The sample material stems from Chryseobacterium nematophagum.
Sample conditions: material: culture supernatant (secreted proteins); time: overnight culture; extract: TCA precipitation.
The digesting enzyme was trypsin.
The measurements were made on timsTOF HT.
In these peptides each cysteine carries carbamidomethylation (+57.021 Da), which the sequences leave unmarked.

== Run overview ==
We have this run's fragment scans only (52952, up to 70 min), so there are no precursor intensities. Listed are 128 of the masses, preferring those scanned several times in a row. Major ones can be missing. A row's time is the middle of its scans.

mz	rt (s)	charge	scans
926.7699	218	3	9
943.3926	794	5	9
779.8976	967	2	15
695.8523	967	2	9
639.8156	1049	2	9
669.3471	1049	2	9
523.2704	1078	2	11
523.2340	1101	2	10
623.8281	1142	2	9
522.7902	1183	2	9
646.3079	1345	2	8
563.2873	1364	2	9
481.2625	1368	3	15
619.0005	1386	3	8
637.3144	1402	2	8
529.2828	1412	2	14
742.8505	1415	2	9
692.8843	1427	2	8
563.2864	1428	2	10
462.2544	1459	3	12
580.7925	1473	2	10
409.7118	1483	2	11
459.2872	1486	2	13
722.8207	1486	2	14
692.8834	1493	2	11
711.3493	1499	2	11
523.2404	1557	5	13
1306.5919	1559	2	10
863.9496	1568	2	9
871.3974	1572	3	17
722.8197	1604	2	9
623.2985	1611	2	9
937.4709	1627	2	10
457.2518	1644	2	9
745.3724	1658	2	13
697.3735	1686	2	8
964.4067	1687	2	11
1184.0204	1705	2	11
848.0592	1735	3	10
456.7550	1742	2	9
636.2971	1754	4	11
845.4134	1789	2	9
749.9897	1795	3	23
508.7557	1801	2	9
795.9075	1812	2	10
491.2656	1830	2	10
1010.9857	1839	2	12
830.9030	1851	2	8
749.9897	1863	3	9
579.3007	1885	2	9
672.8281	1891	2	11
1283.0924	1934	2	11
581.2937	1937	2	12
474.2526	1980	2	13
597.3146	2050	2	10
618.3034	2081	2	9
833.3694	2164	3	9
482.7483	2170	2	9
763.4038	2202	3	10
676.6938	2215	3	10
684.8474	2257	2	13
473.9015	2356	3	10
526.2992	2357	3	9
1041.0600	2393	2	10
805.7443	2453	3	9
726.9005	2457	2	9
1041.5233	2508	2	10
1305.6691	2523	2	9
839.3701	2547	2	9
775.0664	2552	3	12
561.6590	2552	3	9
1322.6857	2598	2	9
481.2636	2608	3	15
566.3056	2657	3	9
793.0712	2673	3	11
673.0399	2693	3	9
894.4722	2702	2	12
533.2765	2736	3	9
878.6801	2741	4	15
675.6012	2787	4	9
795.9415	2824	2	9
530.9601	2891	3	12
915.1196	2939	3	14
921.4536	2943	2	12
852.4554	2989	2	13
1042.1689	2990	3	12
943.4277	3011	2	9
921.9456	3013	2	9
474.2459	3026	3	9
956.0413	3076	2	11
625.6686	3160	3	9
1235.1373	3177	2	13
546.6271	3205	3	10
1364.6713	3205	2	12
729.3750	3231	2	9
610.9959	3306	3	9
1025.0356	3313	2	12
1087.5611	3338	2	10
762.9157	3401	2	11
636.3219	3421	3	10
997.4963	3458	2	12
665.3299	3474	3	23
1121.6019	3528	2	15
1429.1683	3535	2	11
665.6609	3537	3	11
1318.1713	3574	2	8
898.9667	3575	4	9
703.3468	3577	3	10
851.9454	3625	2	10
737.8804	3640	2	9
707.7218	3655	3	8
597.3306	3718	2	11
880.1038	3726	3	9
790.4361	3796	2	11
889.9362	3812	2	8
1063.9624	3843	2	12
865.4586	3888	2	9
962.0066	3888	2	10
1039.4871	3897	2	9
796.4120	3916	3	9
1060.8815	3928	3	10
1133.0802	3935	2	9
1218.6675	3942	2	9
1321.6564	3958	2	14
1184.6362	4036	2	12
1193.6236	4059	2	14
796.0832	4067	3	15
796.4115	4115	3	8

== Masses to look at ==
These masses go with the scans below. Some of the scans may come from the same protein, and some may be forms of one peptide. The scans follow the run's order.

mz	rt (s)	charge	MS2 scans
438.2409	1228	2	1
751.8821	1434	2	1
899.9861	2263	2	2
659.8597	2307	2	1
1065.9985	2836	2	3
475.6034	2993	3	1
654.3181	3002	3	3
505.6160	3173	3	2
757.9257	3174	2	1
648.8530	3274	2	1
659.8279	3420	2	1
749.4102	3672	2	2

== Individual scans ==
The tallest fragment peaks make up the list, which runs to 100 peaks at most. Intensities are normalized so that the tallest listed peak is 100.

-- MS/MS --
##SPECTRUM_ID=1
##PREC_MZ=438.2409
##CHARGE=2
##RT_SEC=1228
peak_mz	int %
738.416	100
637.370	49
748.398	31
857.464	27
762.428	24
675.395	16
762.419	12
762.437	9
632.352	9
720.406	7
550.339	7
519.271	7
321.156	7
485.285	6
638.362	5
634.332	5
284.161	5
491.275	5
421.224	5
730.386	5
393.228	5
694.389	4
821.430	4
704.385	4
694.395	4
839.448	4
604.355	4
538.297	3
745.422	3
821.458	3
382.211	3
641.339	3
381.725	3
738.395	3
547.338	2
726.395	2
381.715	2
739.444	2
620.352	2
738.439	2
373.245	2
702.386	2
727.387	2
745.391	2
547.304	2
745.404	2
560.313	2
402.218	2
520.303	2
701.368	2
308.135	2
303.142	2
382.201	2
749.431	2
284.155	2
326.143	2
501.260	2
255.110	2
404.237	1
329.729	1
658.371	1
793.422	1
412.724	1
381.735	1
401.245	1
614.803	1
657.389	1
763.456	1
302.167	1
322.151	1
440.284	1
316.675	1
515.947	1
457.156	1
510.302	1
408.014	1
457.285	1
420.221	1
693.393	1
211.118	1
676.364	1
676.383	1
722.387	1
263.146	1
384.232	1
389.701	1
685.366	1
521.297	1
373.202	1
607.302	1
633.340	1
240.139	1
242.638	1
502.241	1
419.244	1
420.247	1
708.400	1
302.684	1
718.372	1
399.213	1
Likeliest peptide: HTSLVYR (prob. 0.98)
Source protein: Aminopeptidase (D1632_16650, A0A3M7L8Z8)
Fragment ions:
m/z 211.12: a2
m/z 308.14: b3-H2O
m/z 321.16: y2-NH3
m/z 326.14: b3
m/z 419.24: y3-H2O
m/z 420.22: y3-NH3
m/z 421.22: b4-H2O
m/z 510.30: a5
m/z 538.30: b5
m/z 550.34: y4
m/z 620.35: y5-NH3
m/z 637.37: y5
m/z 701.37: b6
m/z 720.41: y6-H2O
m/z 738.42: y6

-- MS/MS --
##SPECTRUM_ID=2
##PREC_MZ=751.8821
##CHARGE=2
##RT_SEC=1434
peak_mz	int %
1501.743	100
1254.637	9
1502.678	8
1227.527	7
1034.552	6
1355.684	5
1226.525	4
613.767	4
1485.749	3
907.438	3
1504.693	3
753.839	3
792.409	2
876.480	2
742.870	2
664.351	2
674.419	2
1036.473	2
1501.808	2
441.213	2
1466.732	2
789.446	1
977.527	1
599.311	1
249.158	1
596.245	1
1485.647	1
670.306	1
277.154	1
Likeliest peptide: FTGYGTSDKNTALK (prob. 0.99)
Source protein: Aminopeptidase (D1632_16650, A0A3M7L8Z8)
Fragment ions:
m/z 599.31: y11²⁺
m/z 613.77: b12-NH3²⁺
m/z 674.42: y6
m/z 742.87: precursor-H2O²⁺
m/z 789.45: y7
m/z 876.48: y8
m/z 977.53: y9
m/z 1034.55: y10
m/z 1226.53: b12-NH3
m/z 1254.64: y12
m/z 1355.68: y13

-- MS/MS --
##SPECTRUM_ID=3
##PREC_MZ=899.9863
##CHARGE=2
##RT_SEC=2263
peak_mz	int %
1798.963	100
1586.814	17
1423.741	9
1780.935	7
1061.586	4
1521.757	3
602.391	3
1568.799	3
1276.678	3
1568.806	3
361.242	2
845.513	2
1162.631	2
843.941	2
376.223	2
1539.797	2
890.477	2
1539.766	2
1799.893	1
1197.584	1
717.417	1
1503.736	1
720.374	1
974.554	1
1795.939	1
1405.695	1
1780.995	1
Likeliest peptide: IVYFNTSEKDLQTIK (prob. 0.99)
Source protein: Aminopeptidase (D1632_16650, A0A3M7L8Z8)
Fragment ions:
m/z 361.24: y3
m/z 376.22: b3
m/z 602.39: y5
m/z 717.42: y6
m/z 720.37: b6-H2O
m/z 845.51: y7
m/z 974.55: y8
m/z 1061.59: y9
m/z 1162.63: y10
m/z 1197.58: b10
m/z 1276.68: y11
m/z 1423.74: y12
m/z 1521.76: b13-H2O
m/z 1539.77: b13
m/z 1568.80: y13-H2O
m/z 1586.81: y13
m/z 1798.96: precursor

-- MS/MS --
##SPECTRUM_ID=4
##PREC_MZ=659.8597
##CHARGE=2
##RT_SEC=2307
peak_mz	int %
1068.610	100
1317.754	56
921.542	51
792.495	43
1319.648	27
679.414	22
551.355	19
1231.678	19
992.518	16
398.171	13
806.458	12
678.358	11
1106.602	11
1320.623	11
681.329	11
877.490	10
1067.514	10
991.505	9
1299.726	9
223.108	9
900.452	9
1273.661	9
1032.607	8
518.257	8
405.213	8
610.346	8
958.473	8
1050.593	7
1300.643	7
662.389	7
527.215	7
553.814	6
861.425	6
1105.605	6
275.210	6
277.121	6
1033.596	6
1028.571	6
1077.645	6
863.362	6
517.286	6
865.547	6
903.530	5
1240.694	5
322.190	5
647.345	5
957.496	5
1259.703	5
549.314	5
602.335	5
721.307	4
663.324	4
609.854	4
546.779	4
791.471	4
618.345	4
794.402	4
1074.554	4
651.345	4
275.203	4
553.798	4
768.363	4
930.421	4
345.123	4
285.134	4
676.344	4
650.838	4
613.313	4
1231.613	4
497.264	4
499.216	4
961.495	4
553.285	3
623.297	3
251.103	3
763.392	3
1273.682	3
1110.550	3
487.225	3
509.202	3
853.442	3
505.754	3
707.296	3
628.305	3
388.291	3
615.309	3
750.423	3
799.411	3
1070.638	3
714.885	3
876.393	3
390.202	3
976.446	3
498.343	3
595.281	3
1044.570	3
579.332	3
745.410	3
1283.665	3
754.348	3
Likeliest peptide: SYFEIQYLKK (prob. 0.99)
Source protein: Aminopeptidase (D1632_16650, A0A3M7L8Z8)
Fragment ions:
m/z 223.11: a2
m/z 251.10: b2
m/z 275.21: y2
m/z 388.29: y3
m/z 390.20: internal FEI
m/z 398.17: b3
m/z 405.21: internal IQY
m/z 499.22: a4
m/z 509.20: b4-H2O
m/z 527.22: b4
m/z 551.36: y4
m/z 651.35: precursor-NH3²⁺
m/z 662.39: y5-NH3
m/z 679.41: y5
m/z 768.36: b6
m/z 792.50: y6
m/z 903.53: y7-H2O
m/z 921.54: y7
m/z 1050.59: y8-H2O
m/z 1068.61: y8
m/z 1231.68: y9
Probable co-eluting peptide: VILDAKENIFR/2 at m/z 659.38, with y2 322.19, y4 549.31, y5 678.36, y6 806.46, y7 877.49, y8 992.52, y9 1105.61

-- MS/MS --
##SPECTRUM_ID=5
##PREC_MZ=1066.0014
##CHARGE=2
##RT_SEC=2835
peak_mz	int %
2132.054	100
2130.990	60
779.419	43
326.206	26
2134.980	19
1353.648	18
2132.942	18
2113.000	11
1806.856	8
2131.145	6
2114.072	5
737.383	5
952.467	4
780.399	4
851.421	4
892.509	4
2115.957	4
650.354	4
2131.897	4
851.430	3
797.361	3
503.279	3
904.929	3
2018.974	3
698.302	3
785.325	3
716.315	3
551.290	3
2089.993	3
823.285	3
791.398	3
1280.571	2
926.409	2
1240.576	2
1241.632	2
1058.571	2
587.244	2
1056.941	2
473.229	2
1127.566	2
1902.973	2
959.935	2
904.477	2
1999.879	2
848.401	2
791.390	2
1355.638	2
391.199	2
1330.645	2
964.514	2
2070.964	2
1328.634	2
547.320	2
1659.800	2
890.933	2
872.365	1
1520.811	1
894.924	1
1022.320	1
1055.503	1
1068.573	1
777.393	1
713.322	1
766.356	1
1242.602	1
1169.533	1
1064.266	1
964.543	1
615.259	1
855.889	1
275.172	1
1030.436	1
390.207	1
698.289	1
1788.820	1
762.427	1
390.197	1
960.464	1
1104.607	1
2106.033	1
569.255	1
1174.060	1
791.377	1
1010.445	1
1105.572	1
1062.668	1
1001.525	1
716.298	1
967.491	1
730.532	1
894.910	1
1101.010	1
Likeliest peptide: ITEEDQSSNYLNSFLDQK (prob. 0.90)
Source protein: Aminopeptidase (D1632_16650, A0A3M7L8Z8)
Fragment ions:
m/z 275.17: y2
m/z 390.20: y3
m/z 473.23: b4
m/z 503.28: y4
m/z 650.35: y5
m/z 698.30: b6-H2O
m/z 716.32: b6
m/z 737.38: y6
m/z 785.33: b7-H2O
m/z 851.43: y7
m/z 872.37: b8-H2O
m/z 964.51: y8
m/z 1127.57: y9
m/z 1241.63: y10
m/z 1280.57: b11
m/z 1328.63: y11
m/z 1999.88: y17-H2O
m/z 2130.99: precursor

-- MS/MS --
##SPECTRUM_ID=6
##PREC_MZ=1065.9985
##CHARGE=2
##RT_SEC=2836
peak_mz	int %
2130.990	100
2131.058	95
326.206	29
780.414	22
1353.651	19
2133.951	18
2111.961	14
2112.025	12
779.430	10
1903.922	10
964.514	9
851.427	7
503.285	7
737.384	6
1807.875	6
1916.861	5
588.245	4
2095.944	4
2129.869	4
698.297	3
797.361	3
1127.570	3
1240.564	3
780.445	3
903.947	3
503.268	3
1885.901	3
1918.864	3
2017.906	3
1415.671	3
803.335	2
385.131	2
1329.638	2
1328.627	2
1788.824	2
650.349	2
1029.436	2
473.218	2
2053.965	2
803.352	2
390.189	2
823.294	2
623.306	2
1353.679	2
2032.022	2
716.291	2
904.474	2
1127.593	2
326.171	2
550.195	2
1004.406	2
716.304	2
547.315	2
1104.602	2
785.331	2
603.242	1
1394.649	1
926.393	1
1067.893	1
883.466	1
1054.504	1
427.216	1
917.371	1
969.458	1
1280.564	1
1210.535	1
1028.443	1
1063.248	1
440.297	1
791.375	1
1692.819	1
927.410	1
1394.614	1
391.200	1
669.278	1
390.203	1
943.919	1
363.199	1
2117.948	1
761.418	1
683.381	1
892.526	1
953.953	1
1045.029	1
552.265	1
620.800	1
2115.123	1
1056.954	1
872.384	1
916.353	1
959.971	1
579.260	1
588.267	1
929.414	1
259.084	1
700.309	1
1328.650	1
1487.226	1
The same precursor as scan 5 and at about the same time. The peaks in common include that scan's y3, y4, y5, y6, y7, y8, y9 and y11.
Likeliest peptide: ITEEDQSSNYLNSFLDQK (prob. 0.90)
Source protein: Aminopeptidase (D1632_16650, A0A3M7L8Z8)
Fragment ions:
m/z 326.17: b3-H2O
m/z 390.20: y3
m/z 473.22: b4
m/z 503.29: y4
m/z 588.25: b5
m/z 650.35: y5
m/z 698.30: b6-H2O
m/z 716.30: b6
m/z 737.38: y6
m/z 785.33: b7-H2O
m/z 803.34: b7
m/z 851.43: y7
m/z 964.51: y8
m/z 1004.41: b9
m/z 1127.57: y9
m/z 1280.56: b11
m/z 1328.65: y11
m/z 1394.61: b12
m/z 1415.67: y12
m/z 1916.86: y16
m/z 2017.91: y17
m/z 2130.99: precursor

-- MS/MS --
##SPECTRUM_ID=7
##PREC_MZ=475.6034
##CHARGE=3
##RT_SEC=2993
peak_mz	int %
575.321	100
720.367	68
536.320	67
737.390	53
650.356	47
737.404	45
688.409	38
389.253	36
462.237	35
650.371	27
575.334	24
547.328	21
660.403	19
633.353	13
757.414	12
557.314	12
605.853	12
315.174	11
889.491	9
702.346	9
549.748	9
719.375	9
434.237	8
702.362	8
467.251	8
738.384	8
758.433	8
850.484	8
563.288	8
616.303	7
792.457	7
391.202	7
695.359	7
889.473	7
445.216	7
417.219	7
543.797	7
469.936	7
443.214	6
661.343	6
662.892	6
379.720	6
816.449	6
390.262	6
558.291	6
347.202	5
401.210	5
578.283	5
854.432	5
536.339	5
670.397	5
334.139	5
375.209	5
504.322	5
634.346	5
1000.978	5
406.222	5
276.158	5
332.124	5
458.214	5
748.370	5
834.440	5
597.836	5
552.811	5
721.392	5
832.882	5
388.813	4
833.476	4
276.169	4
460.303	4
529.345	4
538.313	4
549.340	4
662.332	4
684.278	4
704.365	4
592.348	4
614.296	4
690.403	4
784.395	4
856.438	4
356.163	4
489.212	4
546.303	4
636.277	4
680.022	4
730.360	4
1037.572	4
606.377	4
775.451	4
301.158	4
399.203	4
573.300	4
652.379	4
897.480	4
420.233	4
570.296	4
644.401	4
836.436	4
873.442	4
Likeliest peptide: KFDALLSNFITR (prob. 0.99)
Source protein: Aminopeptidase (D1632_16650, A0A3M7L8Z8)
Fragment ions:
m/z 276.17: b2
m/z 334.14: internal FDA
m/z 389.25: y3
m/z 391.20: b3
m/z 445.22: b4-NH3
m/z 462.24: b4
m/z 536.32: y4
m/z 547.33: a5
m/z 557.31: b5-H2O
m/z 558.29: b5-NH3
m/z 575.32: b5
m/z 650.36: y5
m/z 670.40: b6-H2O
m/z 688.41: b6
m/z 719.38: y6-H2O
m/z 720.37: y6-NH3
m/z 737.39: y6
m/z 757.41: b7-H2O
m/z 850.48: y7
m/z 889.47: b8

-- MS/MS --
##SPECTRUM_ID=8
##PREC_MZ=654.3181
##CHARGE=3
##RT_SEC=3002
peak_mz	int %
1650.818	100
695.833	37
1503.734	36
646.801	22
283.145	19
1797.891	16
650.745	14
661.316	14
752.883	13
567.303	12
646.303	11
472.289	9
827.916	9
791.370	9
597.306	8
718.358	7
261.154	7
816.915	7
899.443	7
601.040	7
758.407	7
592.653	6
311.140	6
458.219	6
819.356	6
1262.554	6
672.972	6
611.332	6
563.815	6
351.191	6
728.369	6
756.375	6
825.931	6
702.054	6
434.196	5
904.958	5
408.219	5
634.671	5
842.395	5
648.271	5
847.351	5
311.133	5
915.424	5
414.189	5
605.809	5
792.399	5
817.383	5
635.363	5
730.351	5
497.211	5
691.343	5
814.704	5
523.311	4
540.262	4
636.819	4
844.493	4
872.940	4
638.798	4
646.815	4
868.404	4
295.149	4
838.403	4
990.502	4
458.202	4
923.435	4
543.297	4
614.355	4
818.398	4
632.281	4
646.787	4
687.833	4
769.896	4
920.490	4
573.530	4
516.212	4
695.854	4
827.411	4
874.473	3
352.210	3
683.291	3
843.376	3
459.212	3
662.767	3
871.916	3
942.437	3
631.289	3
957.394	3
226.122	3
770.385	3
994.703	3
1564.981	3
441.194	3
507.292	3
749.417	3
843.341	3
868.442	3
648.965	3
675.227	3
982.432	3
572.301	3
Likeliest peptide: YFFIVPDRFDPDNTSK (prob. 0.90)
Source protein: Aminopeptidase (D1632_16650, A0A3M7L8Z8)
Fragment ions:
m/z 283.15: a2
m/z 311.14: b2
m/z 458.20: b3
m/z 540.26: y9²⁺
m/z 631.29: internal PDRFD
m/z 646.30: y11²⁺
m/z 661.32: y6
m/z 695.83: y12²⁺
m/z 749.42: b6-H2O
m/z 816.92: y14-H2O²⁺
m/z 817.38: y14-NH3²⁺
m/z 899.44: y15²⁺
m/z 1503.73: y13
m/z 1650.82: y14
m/z 1797.89: y15

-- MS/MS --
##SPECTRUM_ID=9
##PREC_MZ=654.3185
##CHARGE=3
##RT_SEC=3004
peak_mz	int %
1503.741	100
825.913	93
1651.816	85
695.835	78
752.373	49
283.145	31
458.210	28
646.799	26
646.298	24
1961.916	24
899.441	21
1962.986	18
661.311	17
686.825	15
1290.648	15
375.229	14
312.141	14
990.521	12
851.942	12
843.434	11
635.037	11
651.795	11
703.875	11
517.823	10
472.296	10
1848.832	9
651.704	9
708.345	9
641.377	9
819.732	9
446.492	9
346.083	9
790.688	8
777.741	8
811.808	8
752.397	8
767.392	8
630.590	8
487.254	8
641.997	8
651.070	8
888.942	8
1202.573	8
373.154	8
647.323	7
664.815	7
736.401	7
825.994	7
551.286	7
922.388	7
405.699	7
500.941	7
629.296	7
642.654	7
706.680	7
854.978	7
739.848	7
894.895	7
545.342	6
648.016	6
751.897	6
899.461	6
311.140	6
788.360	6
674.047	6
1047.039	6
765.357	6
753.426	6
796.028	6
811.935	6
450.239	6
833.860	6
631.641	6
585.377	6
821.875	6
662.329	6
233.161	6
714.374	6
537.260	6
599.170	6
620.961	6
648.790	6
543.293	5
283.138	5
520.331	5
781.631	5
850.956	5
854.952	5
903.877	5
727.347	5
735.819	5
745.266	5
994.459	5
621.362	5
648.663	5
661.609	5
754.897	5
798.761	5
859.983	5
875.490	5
The same precursor as scan 8 and at about the same time. Shared peaks include that scan's b2, b3, y6, y11²⁺, y12²⁺, y13 and y15²⁺.
Likeliest peptide: YFFIVPDRFDPDNTSK (prob. 0.90)
Source protein: Aminopeptidase (D1632_16650, A0A3M7L8Z8)
Fragment ions:
m/z 283.15: a2
m/z 311.14: b2
m/z 458.21: b3
m/z 646.30: y11²⁺
m/z 646.80: y11²⁺ isotope
m/z 661.31: y6
m/z 686.83: y12-H2O²⁺
m/z 695.84: y12²⁺
m/z 752.37: y13²⁺
m/z 825.91: y14²⁺
m/z 899.44: y15²⁺
m/z 1503.74: y13

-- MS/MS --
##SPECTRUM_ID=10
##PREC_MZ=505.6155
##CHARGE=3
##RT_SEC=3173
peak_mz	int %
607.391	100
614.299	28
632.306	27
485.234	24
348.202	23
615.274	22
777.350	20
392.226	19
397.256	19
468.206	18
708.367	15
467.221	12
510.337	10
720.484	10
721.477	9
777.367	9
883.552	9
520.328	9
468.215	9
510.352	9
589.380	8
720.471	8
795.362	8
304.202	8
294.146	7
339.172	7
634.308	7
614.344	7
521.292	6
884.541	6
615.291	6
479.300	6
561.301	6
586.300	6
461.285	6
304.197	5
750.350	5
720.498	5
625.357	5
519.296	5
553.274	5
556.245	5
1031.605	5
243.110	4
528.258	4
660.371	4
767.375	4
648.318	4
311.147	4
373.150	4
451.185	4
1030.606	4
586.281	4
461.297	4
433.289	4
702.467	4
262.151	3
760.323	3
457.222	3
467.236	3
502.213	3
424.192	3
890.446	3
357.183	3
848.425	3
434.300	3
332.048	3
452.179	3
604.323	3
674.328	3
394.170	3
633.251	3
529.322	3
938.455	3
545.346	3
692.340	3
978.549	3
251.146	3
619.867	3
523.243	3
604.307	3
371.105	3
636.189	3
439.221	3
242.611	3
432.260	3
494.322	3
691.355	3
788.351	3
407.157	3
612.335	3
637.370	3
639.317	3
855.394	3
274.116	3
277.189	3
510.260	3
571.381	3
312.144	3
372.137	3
Likeliest peptide: QNLEFYLPLHLK (prob. 0.99)
Source protein: Aminopeptidase (D1632_16650, A0A3M7L8Z8)
Fragment ions:
m/z 243.11: b2
m/z 304.20: y5²⁺
m/z 339.17: b3-NH3
m/z 348.20: internal PLH
m/z 397.26: y3
m/z 461.29: internal LPLH
m/z 467.22: b4-H2O
m/z 468.21: b4-NH3
m/z 485.23: b4
m/z 510.34: y4
m/z 604.31: a5
m/z 607.39: y5
m/z 614.30: b5-H2O
m/z 615.27: b5-NH3
m/z 632.31: b5
m/z 720.47: y6
m/z 767.38: a6
m/z 777.35: b6-H2O
m/z 795.36: b6
m/z 883.55: y7
m/z 890.45: b7-H2O
m/z 1030.61: y8
m/z 1031.61: y8 isotope

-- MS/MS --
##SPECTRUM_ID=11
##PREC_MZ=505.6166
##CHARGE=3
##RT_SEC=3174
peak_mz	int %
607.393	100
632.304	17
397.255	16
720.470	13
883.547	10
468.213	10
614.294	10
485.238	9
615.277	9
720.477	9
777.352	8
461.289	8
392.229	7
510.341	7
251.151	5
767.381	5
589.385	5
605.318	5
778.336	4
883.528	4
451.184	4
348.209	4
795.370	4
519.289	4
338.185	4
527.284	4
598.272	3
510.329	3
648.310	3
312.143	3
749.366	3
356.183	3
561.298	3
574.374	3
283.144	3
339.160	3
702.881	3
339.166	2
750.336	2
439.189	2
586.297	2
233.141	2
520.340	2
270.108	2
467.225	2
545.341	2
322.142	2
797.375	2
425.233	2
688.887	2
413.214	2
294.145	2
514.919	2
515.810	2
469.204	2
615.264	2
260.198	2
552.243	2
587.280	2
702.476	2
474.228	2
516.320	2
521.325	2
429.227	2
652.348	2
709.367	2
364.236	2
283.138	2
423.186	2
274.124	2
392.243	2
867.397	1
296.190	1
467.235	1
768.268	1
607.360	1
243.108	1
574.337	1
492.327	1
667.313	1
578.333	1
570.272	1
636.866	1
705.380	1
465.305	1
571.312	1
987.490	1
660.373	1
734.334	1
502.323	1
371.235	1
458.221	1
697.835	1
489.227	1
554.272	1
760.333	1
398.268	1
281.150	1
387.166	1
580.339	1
The same precursor as scan 10 and at about the same time. Shared peaks include that scan's b4, b5, b6, y3, y4, y5, y6 and y7.
Likeliest peptide: QNLEFYLPLHLK (prob. 0.99)
Source protein: Aminopeptidase (D1632_16650, A0A3M7L8Z8)
Fragment ions:
m/z 243.11: b2
m/z 251.15: internal LH
m/z 260.20: y2
m/z 338.19: b3-H2O
m/z 339.17: b3-NH3
m/z 364.24: internal LHL
m/z 397.26: y3
m/z 461.29: internal LPLH
m/z 467.23: b4-H2O
m/z 468.21: b4-NH3
m/z 485.24: b4
m/z 492.33: y4-H2O
m/z 510.34: y4
m/z 515.81: y8²⁺
m/z 580.34: y9²⁺
m/z 607.39: y5
m/z 614.29: b5-H2O
m/z 615.28: b5-NH3
m/z 632.30: b5
m/z 636.87: y10²⁺
m/z 720.48: y6
m/z 777.35: b6-H2O
m/z 778.34: b6-NH3
m/z 795.37: b6
m/z 883.55: y7
m/z 987.49: b8-H2O

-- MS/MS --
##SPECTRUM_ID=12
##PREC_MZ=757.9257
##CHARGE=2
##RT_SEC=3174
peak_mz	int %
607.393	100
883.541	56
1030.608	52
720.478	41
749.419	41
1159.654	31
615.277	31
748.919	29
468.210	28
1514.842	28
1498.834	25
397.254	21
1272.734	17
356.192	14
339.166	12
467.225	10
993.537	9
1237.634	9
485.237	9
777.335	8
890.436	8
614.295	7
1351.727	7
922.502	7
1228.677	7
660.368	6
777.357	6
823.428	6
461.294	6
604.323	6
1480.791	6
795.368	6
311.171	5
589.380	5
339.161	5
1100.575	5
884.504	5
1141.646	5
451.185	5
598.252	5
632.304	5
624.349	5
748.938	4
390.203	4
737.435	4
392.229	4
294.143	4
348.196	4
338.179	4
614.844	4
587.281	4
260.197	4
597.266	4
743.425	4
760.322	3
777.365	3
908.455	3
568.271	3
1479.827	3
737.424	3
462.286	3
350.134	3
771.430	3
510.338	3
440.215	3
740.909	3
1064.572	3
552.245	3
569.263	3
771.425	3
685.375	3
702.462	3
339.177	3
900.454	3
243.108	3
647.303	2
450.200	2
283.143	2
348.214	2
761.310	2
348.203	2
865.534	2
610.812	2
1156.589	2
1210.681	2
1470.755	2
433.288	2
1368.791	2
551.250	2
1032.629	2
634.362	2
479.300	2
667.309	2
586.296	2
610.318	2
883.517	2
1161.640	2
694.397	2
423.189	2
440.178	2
Same neutral mass as scan 11, in a different charge state and at about the same time. Recurring here: scan 11's b5, b6, y2, y3, y4, y5, y6 and y7.
Likeliest peptide: QNLEFYLPLHLK (prob. 0.99)
Source protein: Aminopeptidase (D1632_16650, A0A3M7L8Z8)
Fragment ions:
m/z 243.11: b2
m/z 260.20: y2
m/z 338.18: b3-H2O
m/z 339.17: b3-NH3
m/z 348.20: internal PLH
m/z 356.19: b3
m/z 390.20: internal LEF
m/z 397.25: y3
m/z 440.18: internal EFY
m/z 467.23: b4-H2O
m/z 468.21: b4-NH3
m/z 485.24: b4
m/z 510.34: y4
m/z 607.39: y5
m/z 614.30: b5-H2O
m/z 615.28: b5-NH3
m/z 632.30: b5
m/z 685.38: y11-NH3²⁺
m/z 720.48: y6
m/z 748.92: precursor-H2O²⁺
m/z 749.42: precursor-H2O²⁺ isotope
m/z 777.36: b6-H2O
m/z 795.37: b6
m/z 883.54: y7
m/z 890.44: b7-H2O
m/z 908.46: b7
m/z 1030.61: y8
m/z 1100.58: b9-H2O
m/z 1141.65: y9-H2O
m/z 1159.65: y9
m/z 1237.63: b10-H2O
m/z 1272.73: y10
m/z 1514.84: precursor

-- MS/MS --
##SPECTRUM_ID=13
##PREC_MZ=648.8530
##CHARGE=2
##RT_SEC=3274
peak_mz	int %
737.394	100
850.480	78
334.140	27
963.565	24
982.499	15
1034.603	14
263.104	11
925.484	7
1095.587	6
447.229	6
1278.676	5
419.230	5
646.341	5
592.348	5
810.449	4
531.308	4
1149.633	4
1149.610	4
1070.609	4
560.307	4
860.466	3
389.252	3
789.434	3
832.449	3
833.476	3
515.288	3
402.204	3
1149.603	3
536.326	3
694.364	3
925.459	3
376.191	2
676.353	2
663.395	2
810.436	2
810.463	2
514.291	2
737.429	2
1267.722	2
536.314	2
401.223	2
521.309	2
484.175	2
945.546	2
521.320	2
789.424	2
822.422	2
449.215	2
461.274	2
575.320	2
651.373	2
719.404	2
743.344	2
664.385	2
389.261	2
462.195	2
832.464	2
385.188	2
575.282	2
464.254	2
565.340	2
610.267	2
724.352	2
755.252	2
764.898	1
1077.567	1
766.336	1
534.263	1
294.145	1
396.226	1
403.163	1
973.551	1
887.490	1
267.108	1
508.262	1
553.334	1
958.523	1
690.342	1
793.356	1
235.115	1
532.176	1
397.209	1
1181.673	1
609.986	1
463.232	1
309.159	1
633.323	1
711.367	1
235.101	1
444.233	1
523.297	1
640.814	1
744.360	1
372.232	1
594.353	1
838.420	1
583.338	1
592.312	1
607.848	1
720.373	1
Compared with scan 7, this peptide measures about 128.10 Da lighter. Recurring here: that scan's y3, y4, y6 and y7. Moved by the same mass: that scan's b3 to 263.10 (b2 here), b4 to 334.14 (b3 here), b5 to 447.23 (b4 here), b6 to 560.31 (b5 here).
Likeliest peptide: FDALLSNFITR (prob. 0.99)
Source protein: Aminopeptidase (D1632_16650, A0A3M7L8Z8)
Fragment ions:
m/z 263.10: b2
m/z 334.14: b3
m/z 389.25: y3
m/z 419.23: a4
m/z 447.23: b4
m/z 536.31: y4
m/z 560.31: b5
m/z 575.32: y10²⁺
m/z 720.37: y6-NH3
m/z 737.39: y6
m/z 744.36: b7-NH3
m/z 832.46: y7-H2O
m/z 850.48: y7
m/z 945.55: y8-H2O
m/z 963.57: y8
m/z 1034.60: y9
m/z 1149.63: y10

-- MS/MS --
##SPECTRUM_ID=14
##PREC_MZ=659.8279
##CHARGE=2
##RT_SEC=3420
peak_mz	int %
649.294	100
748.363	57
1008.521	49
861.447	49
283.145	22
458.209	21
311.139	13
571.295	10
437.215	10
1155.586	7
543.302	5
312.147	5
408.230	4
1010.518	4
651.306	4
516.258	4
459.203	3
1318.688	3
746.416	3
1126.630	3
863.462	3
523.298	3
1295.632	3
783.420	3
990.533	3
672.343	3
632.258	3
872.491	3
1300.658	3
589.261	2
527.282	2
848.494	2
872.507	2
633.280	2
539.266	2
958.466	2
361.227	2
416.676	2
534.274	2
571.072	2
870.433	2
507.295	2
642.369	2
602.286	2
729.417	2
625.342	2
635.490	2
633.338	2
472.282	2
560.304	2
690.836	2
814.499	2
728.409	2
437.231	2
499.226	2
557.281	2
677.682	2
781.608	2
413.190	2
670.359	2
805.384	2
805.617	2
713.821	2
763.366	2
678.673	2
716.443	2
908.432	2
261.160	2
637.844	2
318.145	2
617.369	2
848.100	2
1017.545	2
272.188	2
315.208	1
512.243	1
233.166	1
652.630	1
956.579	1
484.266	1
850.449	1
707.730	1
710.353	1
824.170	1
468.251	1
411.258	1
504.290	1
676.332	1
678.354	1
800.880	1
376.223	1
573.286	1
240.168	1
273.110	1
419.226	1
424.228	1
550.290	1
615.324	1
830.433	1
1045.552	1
Relative to scan 8, the neutral mass is about 642.29 Da lighter. Shared peaks include scan 8's b2 and b3. Moved by the same mass: that scan's y13 to 861.45 (y7 here), y14 to 1008.52 (y8 here), y15 to 1155.59 (y9 here).
Likeliest peptide: YFFIVPDRFD (prob. 0.99)
Source protein: Aminopeptidase (D1632_16650, A0A3M7L8Z8)
Fragment ions:
m/z 233.17: internal FI-CO
m/z 261.16: internal FI
m/z 283.15: a2
m/z 311.14: b2
m/z 408.23: internal FFI
m/z 437.22: y3
m/z 458.21: b3
m/z 507.30: internal FFIV
m/z 516.26: internal PDRF
m/z 571.30: b4
m/z 642.37: a5
m/z 649.29: y5
m/z 670.36: b5
m/z 748.36: y6
m/z 861.45: y7
m/z 1008.52: y8
m/z 1155.59: y9

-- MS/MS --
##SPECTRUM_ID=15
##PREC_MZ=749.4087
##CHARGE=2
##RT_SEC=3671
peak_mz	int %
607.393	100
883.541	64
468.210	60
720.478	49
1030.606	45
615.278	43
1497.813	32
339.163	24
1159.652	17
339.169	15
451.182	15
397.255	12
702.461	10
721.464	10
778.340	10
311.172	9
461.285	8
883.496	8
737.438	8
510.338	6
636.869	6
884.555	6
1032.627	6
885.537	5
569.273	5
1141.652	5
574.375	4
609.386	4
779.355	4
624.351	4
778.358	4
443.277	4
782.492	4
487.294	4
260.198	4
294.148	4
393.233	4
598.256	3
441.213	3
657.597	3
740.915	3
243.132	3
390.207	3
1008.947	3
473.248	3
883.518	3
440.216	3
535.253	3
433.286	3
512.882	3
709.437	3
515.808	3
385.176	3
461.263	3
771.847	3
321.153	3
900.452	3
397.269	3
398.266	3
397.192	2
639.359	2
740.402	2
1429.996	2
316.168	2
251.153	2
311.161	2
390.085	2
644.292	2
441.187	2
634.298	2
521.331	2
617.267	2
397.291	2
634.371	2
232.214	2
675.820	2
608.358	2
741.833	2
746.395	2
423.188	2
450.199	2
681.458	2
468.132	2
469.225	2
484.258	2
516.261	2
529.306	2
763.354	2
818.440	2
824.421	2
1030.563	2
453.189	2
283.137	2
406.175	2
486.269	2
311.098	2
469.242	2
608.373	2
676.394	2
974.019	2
Compared with scan 10, this peptide measures about 17.02 Da lighter. Recurring here: scan 10's y3, y4, y5, y6, y7 and y8. Moved by the same mass: that scan's b4 to 468.21, b5 to 615.28, b6 to 778.34.
Likeliest peptide: (pyro)-QNLEFYLPLHLK (prob. 0.99)
Source protein: Aminopeptidase (D1632_16650, A0A3M7L8Z8)
Fragment ions:
m/z 243.13: internal LE
m/z 260.20: y2
m/z 311.17: a3
m/z 321.15: b3-H2O
m/z 339.17: b3
m/z 397.26: y3
m/z 440.22: a4
m/z 450.20: b4-H2O
m/z 451.18: b4-NH3
m/z 461.29: internal LPLH
m/z 468.21: b4
m/z 487.29: internal YLPL
m/z 510.34: y4
m/z 515.81: y8²⁺
m/z 598.26: b5-NH3
m/z 607.39: y5
m/z 615.28: b5
m/z 636.87: y10²⁺
m/z 720.48: y6
m/z 740.40: precursor-H2O²⁺
m/z 778.34: b6
m/z 883.54: y7
m/z 1030.61: y8
m/z 1141.65: y9-H2O
m/z 1159.65: y9
m/z 1497.81: precursor

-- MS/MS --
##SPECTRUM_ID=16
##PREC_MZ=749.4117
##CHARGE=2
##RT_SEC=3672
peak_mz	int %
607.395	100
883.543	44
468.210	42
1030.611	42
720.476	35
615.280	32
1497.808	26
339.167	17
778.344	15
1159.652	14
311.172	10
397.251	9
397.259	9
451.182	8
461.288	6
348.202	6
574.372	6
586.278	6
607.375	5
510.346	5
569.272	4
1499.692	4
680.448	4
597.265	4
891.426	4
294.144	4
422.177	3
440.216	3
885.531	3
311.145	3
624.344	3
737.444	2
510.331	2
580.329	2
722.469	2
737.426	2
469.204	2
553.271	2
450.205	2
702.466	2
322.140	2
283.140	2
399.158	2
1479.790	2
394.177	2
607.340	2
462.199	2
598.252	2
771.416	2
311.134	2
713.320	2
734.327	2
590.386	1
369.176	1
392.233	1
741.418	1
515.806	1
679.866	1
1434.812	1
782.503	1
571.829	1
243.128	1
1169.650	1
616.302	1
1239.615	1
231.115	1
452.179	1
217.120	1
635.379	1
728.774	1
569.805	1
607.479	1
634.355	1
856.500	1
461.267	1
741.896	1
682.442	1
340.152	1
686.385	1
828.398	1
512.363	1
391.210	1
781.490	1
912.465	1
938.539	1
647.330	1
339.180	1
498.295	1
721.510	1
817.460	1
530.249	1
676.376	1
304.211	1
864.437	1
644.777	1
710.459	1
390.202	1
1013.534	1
The same precursor as scan 15 and at about the same time. Recurring here: that scan's y3, y4, y5, y6, y7, y8, y8²⁺ and y9.
Likeliest peptide: (pyro)-QNLEFYLPLHLK (prob. 0.99)
Source protein: Aminopeptidase (D1632_16650, A0A3M7L8Z8)
Fragment ions:
m/z 311.17: a3
m/z 322.14: b3-NH3
m/z 339.17: b3
m/z 348.20: internal PLH
m/z 390.20: internal LEF
m/z 397.26: y3
m/z 440.22: a4
m/z 450.21: b4-H2O
m/z 451.18: b4-NH3
m/z 461.29: internal LPLH
m/z 468.21: b4
m/z 510.35: y4
m/z 515.81: y8²⁺
m/z 553.27: internal LEFY
m/z 580.33: y9²⁺
m/z 597.27: b5-H2O
m/z 598.25: b5-NH3
m/z 607.40: y5
m/z 615.28: b5
m/z 720.48: y6
m/z 778.34: b6
m/z 883.54: y7
m/z 891.43: b7
m/z 1030.61: y8
m/z 1159.65: y9
m/z 1497.81: precursor

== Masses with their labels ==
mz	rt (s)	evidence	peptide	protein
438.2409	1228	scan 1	HTSLVYR	Aminopeptidase (A0A3M7L8Z8)
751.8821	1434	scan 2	FTGYGTSDKNTALK	Aminopeptidase (A0A3M7L8Z8)
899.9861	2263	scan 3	IVYFNTSEKDLQTIK	Aminopeptidase (A0A3M7L8Z8)
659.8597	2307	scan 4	SYFEIQYLKK	Aminopeptidase (A0A3M7L8Z8)
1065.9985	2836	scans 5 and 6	ITEEDQSSNYLNSFLDQK	Aminopeptidase (A0A3M7L8Z8)
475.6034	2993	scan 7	KFDALLSNFITR	Aminopeptidase (A0A3M7L8Z8)
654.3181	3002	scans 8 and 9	YFFIVPDRFDPDNTSK	Aminopeptidase (A0A3M7L8Z8)
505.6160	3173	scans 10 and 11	QNLEFYLPLHLK	Aminopeptidase (A0A3M7L8Z8)
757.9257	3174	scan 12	QNLEFYLPLHLK	Aminopeptidase (A0A3M7L8Z8)
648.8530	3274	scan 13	FDALLSNFITR	Aminopeptidase (A0A3M7L8Z8)
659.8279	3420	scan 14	YFFIVPDRFD	Aminopeptidase (A0A3M7L8Z8)
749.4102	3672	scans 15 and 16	(pyro)-QNLEFYLPLHLK	Aminopeptidase (A0A3M7L8Z8)

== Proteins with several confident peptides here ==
- Scans 1, 2, 3, 4, 5, 6, 7, 8, 9, 10, 11, 12, 13, 14, 15 and 16: 10 peptides of Aminopeptidase (D1632_16650, A0A3M7L8Z8). These scans cover residues 51-65, 77-83, 155-184, 267-278, 358-367, 454-465 and 480-497 of its 947 residues.